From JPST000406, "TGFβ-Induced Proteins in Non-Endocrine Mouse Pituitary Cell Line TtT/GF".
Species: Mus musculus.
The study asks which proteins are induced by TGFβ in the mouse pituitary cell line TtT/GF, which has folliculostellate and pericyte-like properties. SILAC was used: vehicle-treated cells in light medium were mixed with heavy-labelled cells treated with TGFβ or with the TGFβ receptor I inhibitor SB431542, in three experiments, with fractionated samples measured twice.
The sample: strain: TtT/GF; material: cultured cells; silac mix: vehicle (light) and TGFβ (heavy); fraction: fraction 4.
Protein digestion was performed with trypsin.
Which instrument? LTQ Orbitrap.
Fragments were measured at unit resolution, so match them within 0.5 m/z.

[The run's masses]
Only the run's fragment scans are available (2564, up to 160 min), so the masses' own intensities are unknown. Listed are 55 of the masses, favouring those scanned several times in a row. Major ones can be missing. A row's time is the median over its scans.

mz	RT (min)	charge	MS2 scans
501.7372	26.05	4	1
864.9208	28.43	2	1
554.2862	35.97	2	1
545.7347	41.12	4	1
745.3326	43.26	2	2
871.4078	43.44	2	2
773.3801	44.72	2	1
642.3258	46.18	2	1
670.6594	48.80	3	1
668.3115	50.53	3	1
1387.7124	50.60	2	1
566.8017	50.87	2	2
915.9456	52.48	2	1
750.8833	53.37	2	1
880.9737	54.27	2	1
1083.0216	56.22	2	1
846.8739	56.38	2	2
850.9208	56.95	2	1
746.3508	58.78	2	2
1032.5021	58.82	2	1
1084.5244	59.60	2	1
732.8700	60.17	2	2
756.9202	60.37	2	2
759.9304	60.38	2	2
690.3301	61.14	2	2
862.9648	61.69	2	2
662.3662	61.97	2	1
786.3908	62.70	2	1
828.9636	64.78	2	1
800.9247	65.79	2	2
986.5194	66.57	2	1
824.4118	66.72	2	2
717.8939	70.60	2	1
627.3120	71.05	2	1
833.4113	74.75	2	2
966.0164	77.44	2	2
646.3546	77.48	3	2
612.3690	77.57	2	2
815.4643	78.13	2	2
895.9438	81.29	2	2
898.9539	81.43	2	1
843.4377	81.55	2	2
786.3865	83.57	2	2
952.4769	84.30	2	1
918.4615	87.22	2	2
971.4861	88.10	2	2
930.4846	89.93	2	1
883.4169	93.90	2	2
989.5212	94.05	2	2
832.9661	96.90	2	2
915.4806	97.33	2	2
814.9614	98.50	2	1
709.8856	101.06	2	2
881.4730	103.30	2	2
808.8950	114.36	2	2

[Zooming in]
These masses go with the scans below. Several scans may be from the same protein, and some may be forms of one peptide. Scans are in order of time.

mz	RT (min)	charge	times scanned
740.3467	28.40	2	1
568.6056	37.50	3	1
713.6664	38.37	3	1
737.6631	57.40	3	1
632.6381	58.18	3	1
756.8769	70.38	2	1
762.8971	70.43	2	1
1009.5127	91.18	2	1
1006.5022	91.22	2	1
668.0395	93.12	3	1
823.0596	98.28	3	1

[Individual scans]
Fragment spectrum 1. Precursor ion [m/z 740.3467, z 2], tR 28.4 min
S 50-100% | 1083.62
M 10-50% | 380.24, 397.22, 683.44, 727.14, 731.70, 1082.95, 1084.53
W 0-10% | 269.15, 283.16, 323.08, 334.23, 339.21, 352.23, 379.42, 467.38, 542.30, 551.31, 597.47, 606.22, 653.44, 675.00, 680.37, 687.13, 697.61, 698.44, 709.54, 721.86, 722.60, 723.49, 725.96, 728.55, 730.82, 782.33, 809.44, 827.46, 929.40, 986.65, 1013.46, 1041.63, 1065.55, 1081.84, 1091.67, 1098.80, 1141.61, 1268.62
Leading candidate: GGPGQPGFEGEQGTR[+6.0201]
Match confidence: 99%
Source protein: Collagen alpha-3(VI) chain (Col6a3, E9PWQ3)
Matched peaks: 379.42 = b5-H2O+, 380.24 = b5-NH3+, 397.22 = b5+, 467.38 = y4+, 597.47 = y11-H2O++, 653.44 = y6+, 683.44 = y13++, 731.70 = parent-H2O++, 782.33 = y7+, 827.46 = b9+, 986.65 = y9+, 1013.46 = b11+, 1083.62 = y10+, 1084.53 = y10+ isotope, 1268.62 = y12+

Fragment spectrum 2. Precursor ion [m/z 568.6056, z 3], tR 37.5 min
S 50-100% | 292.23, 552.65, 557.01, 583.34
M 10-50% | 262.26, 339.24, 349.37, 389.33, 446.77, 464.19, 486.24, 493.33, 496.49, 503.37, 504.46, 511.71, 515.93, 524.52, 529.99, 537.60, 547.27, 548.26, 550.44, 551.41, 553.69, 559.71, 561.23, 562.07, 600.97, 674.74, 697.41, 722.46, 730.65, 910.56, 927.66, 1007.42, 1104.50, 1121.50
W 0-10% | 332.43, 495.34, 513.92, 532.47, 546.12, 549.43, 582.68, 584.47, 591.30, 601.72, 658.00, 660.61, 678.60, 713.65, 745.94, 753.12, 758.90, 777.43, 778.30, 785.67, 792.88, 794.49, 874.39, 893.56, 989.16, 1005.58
Leading candidate: VPGHEASVDDNPFGTR[+6.0201]
Match confidence: 99%
Source protein: Liprin-beta-1 (Ppfibp1, Q8C8U0)
Matched peaks: 292.23 = y5++, 339.24 = y3+, 349.37 = y6++, 389.33 = b8++, 446.77 = b9++, 464.19 = y8++, 486.24 = y4+, 495.34 = b10-H2O++, 504.46 = b10++, 513.92 = y9++, 557.01 = y10++, 561.23 = b11++, 583.34 = y5+, 584.47 = y5+ isotope, 591.30 = b6+, 600.97 = b12-H2O++, 697.41 = y6+, 777.43 = b8+, 874.39 = b9-H2O+, 1007.42 = b10+, 1121.50 = b11+

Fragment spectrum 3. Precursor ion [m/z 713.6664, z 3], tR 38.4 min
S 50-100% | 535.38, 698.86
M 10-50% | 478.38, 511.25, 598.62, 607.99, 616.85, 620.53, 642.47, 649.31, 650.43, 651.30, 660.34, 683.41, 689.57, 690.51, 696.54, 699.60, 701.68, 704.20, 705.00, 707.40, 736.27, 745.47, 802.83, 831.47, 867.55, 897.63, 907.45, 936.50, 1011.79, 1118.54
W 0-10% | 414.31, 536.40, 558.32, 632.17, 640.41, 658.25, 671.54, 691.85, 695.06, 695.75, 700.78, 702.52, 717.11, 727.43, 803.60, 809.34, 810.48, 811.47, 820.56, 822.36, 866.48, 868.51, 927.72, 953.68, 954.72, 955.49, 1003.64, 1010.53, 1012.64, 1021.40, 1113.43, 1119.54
Leading candidate: SSSGSEHSTEGSVSLGDGPLSR[+6.0201]
Match confidence: 99%
Source protein: La-related protein 4 (Larp4, Q8BWW4)
Matched peaks: 478.38 = y4+, 535.38 = y5+, 536.40 = y5+ isotope, 558.32 = b12-H2O++, 607.99 = b13-H2O++ or y18+++, 616.85 = b13++, 640.41 = y13++, 650.43 = y6+, 660.34 = b14++, 707.40 = y7+, 717.11 = b15++, 745.47 = b16++, 802.83 = b17++ or y16++, 820.56 = y8+, 822.36 = b18-H2O++, 831.47 = b18++, 867.55 = y17++, 907.45 = y9+, 936.50 = b20++

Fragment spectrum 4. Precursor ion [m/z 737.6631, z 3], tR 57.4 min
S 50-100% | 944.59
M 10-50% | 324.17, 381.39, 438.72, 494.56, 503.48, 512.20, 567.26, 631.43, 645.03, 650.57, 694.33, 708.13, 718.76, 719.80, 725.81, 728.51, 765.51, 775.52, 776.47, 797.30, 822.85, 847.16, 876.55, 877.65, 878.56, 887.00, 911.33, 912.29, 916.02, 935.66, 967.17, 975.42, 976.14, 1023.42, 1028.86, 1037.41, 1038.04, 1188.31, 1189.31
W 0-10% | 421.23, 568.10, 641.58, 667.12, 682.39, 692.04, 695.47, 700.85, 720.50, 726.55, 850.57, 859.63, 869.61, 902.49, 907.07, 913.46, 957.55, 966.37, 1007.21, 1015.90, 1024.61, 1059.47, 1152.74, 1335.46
Leading candidate: HWDQDDDFEFTGSHLTVR[+6.0201]
Match confidence: 99%
Source protein: Lysine-specific histone demethylase 1A (Kdm1a, Q6ZQ88)
Matched peaks: 324.17 = b2+, 381.39 = y3+, 421.23 = b3-H2O+, 494.56 = y4+, 503.48 = y9-H2O++, 512.20 = y9++, 567.26 = b4+, 631.43 = y5+, 641.58 = y11-H2O++, 650.57 = y11++, 682.39 = b5+, 692.04 = y17+++, 708.13 = y12++, 718.76 = b11++, 765.51 = y13++, 775.52 = y7+, 776.47 = y7+ isotope, 797.30 = b6+, 822.85 = y14++, 850.57 = b14-H2O++, 876.55 = y8+, 877.65 = y8+ isotope, 887.00 = y15++, 907.07 = b15-H2O++, 912.29 = b7+, 913.46 = b7+ isotope, 916.02 = b15++, 935.66 = y16-H2O++, 944.59 = y16++, 957.55 = b16-H2O++, 966.37 = b16++, 1015.90 = b17++, 1023.42 = y9+, 1024.61 = y9+ isotope, 1037.41 = y17++, 1059.47 = b8+, 1152.74 = y10+, 1188.31 = b9+, 1189.31 = b9+ isotope, 1335.46 = b10+

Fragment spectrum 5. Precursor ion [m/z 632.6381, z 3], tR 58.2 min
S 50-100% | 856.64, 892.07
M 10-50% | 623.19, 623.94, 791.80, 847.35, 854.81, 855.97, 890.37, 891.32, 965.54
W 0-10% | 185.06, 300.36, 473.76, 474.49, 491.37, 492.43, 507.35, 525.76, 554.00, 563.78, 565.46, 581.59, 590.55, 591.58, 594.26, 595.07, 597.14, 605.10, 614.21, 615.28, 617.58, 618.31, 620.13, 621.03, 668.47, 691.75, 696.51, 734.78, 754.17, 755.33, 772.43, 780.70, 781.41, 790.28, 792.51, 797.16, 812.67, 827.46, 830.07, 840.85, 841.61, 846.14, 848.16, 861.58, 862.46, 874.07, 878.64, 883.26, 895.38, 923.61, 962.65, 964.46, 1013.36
Leading candidate: IAENNDLLWMDYHQK[+6.0201]
Match confidence: 99%
Source protein: Myc box-dependent-interacting protein 1 (Bin1, O08539)
Matched peaks: 185.06 = b2+, 507.35 = y7++, 563.78 = y8++, 734.78 = y11++, 791.80 = y12++, 847.35 = y13-H2O++, 856.64 = y13++, 892.07 = y14++, 1013.36 = y7+

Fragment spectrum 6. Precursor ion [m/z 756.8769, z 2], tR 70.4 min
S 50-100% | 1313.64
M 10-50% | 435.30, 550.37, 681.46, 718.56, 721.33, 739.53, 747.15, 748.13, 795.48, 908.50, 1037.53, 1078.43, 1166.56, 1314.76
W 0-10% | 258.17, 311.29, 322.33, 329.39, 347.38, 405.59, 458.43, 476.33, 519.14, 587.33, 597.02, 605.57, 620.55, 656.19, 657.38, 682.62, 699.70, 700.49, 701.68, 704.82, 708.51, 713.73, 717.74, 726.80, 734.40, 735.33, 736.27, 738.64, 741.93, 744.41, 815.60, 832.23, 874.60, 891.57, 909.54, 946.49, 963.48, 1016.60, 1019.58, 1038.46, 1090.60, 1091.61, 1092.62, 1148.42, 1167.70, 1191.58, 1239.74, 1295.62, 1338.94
Leading candidate: AKFEELNMDLFR
Match confidence: 99%
Source protein: Endoplasmic reticulum chaperone BiP (Hspa5, P20029)
Matched peaks: 322.33 = y2+, 347.38 = b3+, 435.30 = y3+, 476.33 = b4+, 550.37 = y4+, 587.33 = b5-H2O+, 681.46 = y5+, 682.62 = y5+ isotope, 700.49 = b6-H2O+, 718.56 = b6+, 721.33 = y11++, 795.48 = y6+, 891.57 = y7-NH3+, 908.50 = y7+, 909.54 = y7+ isotope, 946.49 = b8-NH3+, 963.48 = b8+, 1019.58 = y8-H2O+, 1037.53 = y8+, 1038.46 = y8+ isotope, 1078.43 = b9+, 1166.56 = y9+, 1167.70 = y9+ isotope, 1191.58 = b10+, 1295.62 = y10-H2O+, 1313.64 = y10+, 1314.76 = y10+ isotope

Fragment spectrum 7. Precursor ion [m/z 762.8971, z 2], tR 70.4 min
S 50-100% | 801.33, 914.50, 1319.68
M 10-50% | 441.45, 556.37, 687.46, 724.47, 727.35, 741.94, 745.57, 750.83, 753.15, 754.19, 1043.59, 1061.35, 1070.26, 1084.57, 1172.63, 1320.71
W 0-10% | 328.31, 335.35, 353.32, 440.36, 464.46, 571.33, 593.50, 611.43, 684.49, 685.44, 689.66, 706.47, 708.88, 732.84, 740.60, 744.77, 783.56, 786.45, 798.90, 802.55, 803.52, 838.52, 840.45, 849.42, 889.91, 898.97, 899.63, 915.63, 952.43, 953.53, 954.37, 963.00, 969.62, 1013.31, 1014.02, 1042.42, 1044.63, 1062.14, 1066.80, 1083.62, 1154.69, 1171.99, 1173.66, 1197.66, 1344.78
Leading candidate: AK[+6.0201]FEELNMDLFR[+6.0201]
Match confidence: 99%
Source protein: Endoplasmic reticulum chaperone BiP (Hspa5, P20029)
Matched peaks: 328.31 = y2+, 335.35 = b3-H2O+, 353.32 = b3+, 441.45 = y3+, 464.46 = b4-H2O+, 556.37 = y4+, 593.50 = b5-H2O+, 611.43 = b5+, 687.46 = y5+, 706.47 = b6-H2O+, 724.47 = b6+, 727.35 = y11++, 754.19 = parent-H2O++, 783.56 = y6-H2O+, 801.33 = y6+, 838.52 = b7+, 914.50 = y7+, 915.63 = y7+ isotope, 952.43 = b8-NH3+, 969.62 = b8+, 1043.59 = y8+, 1044.63 = y8+ isotope, 1084.57 = b9+, 1154.69 = y9-H2O+, 1172.63 = y9+, 1173.66 = y9+ isotope, 1197.66 = b10+, 1319.68 = y10+, 1320.71 = y10+ isotope, 1344.78 = b11+

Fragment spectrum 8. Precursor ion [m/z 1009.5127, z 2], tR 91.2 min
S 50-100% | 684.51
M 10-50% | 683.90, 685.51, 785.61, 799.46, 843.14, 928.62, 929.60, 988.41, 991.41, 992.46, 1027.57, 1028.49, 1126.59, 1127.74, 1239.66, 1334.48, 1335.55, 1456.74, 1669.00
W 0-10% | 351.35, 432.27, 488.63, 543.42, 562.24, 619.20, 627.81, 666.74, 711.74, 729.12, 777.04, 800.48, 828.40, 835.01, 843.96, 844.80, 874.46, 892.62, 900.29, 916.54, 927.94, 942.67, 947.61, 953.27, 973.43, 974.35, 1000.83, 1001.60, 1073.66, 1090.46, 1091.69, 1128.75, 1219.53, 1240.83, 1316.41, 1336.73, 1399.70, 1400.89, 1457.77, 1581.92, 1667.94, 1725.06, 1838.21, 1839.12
Leading candidate: WFDIGC[+57.0215]LVVEDPVHGIR[+6.0201]
Match confidence: 99%
Source protein: Protein PRRC1 (Prrc1, Q3UPH1)
Matched peaks: 351.35 = y3+, 562.24 = b4+, 619.20 = b5+, 684.51 = y6+, 685.51 = y6+ isotope, 729.12 = y13++, 785.61 = y14++, 799.46 = y7+, 800.48 = y7+ isotope, 843.14 = y15++, 874.46 = b7-H2O+, 892.62 = b7+, 916.54 = y16++, 928.62 = y8+, 929.60 = y8+ isotope, 973.43 = b8-H2O+, 974.35 = b8-H2O+ isotope, 991.41 = b8+, 1000.83 = parent-H2O++, 1027.57 = y9+, 1028.49 = y9+ isotope, 1090.46 = b9+, 1126.59 = y10+, 1127.74 = y10+ isotope, 1219.53 = b10+, 1239.66 = y11+, 1240.83 = y11+ isotope, 1334.48 = b11+, 1335.55 = b11+ isotope, 1399.70 = y12+, 1400.89 = y12+ isotope, 1456.74 = y13+, 1457.77 = y13+ isotope

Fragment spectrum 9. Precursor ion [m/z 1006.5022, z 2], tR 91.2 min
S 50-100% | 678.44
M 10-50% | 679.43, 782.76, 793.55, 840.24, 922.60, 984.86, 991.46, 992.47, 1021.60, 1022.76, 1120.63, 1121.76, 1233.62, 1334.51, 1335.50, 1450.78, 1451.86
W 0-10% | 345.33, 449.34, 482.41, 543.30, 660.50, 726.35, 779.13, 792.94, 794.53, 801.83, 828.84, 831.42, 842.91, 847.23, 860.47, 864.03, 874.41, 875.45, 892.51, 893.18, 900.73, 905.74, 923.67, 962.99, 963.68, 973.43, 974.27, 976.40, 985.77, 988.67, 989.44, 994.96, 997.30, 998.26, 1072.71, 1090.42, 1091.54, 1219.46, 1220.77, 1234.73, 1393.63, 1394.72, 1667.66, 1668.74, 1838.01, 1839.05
Relative to scan 8, this peptide measures about 6.02 Da lighter. The peaks in common include scan 8's b7+, b8+, b9+, b10+ and b11+. Moved by the same mass: that scan's y3+ to 345.33, y6+ to 678.44, y7+ to 793.55, y8+ to 922.60, y9+ to 1021.60.
Leading candidate: WFDIGC[+57.0215]LVVEDPVHGIR
Match confidence: 99%
Source protein: Protein PRRC1 (Prrc1, Q3UPH1)
Matched peaks: 345.33 = y3+, 449.34 = b3+, 482.41 = y4+, 660.50 = y6-H2O+, 678.44 = y6+, 679.43 = y6+ isotope, 726.35 = y13++, 782.76 = y14++, 793.55 = y7+, 794.53 = y7+ isotope, 840.24 = y15++, 874.41 = b7-H2O+, 875.45 = b7-H2O+ isotope, 892.51 = b7+, 922.60 = y8+, 923.67 = y8+ isotope, 973.43 = b8-H2O+, 991.46 = b8+, 1021.60 = y9+, 1022.76 = y9+ isotope, 1072.71 = b9-H2O+, 1090.42 = b9+, 1091.54 = b9+ isotope, 1120.63 = y10+, 1121.76 = y10+ isotope, 1219.46 = b10+, 1233.62 = y11+, 1234.73 = y11+ isotope, 1334.51 = b11+, 1335.50 = b11+ isotope, 1393.63 = y12+, 1394.72 = y12+ isotope, 1450.78 = y13+, 1451.86 = y13+ isotope, 1667.66 = b14+, 1838.01 = b16+, 1839.05 = b16+ isotope

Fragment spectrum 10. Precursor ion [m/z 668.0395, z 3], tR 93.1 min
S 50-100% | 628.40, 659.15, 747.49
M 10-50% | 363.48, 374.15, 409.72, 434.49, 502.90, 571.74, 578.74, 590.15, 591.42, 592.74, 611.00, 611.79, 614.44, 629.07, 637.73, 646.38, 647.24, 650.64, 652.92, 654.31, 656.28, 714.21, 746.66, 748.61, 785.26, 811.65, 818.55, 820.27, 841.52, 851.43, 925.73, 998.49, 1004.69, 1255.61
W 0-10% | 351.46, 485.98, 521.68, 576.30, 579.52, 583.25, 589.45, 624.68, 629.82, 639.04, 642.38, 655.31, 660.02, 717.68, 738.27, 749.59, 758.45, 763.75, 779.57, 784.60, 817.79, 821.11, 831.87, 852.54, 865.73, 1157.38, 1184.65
Leading candidate: K[+6.0201]EDLVFIFWAPESAPLK[+6.0201]
Match confidence: 99%
Source protein: Cofilin-2 (Cfl2, P45591)
Matched peaks: 363.48 = y3+, 409.72 = y8++, 434.49 = y4+, 502.90 = y9++, 576.30 = y10++, 591.42 = b5+, 628.40 = b10++, 650.64 = y6+, 747.49 = y7+, 748.61 = y7+ isotope, 785.26 = b13++, 811.65 = b14-H2O++, 818.55 = y8+, 851.43 = b7+, 852.54 = b7+ isotope, 925.73 = b16++ or y16-H2O++, 998.49 = b8+, 1004.69 = y9+, 1184.65 = b9+, 1255.61 = b10+

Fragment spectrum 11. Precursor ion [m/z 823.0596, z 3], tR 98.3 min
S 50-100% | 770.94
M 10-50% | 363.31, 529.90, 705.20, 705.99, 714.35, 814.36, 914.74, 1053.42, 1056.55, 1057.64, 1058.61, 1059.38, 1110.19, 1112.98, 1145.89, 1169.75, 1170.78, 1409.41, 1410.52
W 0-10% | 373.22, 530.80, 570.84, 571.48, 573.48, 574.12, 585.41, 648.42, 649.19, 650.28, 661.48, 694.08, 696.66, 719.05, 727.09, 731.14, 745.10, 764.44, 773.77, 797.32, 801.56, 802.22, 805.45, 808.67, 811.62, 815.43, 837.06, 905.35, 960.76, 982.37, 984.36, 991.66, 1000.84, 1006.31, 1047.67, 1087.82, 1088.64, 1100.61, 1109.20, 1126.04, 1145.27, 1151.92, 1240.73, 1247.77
Leading candidate: DQELYFFHELSPGSC[+57.0215]FFLPK[+6.0201]
Match confidence: 70%
Source protein: Threonine--tRNA ligase 1, cytoplasmic (Tars1, Q9D0R2), if the peptide is right
Matched peaks: 363.31 = y3+, 373.22 = b3+, 529.90 = y9++, 573.48 = y10++, 661.48 = y16+++, 705.20 = b11++, 991.66 = y16++, 1053.42 = b17++, 1058.61 = y9+, 1112.98 = y18++, 1240.73 = y11-H2O+

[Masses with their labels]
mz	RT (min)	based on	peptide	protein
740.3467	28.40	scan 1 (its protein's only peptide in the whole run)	GGPGQPGFEGEQGTR[+6.0201]	Col6a3 (rests on one peptide)
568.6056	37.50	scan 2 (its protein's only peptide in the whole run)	VPGHEASVDDNPFGTR[+6.0201]	Ppfibp1 (rests on one peptide)
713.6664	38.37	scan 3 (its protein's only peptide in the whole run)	SSSGSEHSTEGSVSLGDGPLSR[+6.0201]	Larp4 (rests on one peptide)
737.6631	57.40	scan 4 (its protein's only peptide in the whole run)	HWDQDDDFEFTGSHLTVR[+6.0201]	Kdm1a (rests on one peptide)
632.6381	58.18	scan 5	IAENNDLLWMDYHQK[+6.0201]	Bin1
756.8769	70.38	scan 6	AKFEELNMDLFR	Hspa5
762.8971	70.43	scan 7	AK[+6.0201]FEELNMDLFR[+6.0201]	Hspa5
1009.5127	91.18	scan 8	WFDIGC[+57.0215]LVVEDPVHGIR[+6.0201]	Prrc1
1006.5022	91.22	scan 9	WFDIGC[+57.0215]LVVEDPVHGIR	Prrc1
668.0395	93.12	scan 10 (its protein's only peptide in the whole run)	K[+6.0201]EDLVFIFWAPESAPLK[+6.0201]	Cfl2 (rests on one peptide)
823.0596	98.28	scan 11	DQELYFFHELSPGSC[+57.0215]FFLPK[+6.0201] (uncertain)	Tars1, if the peptide is right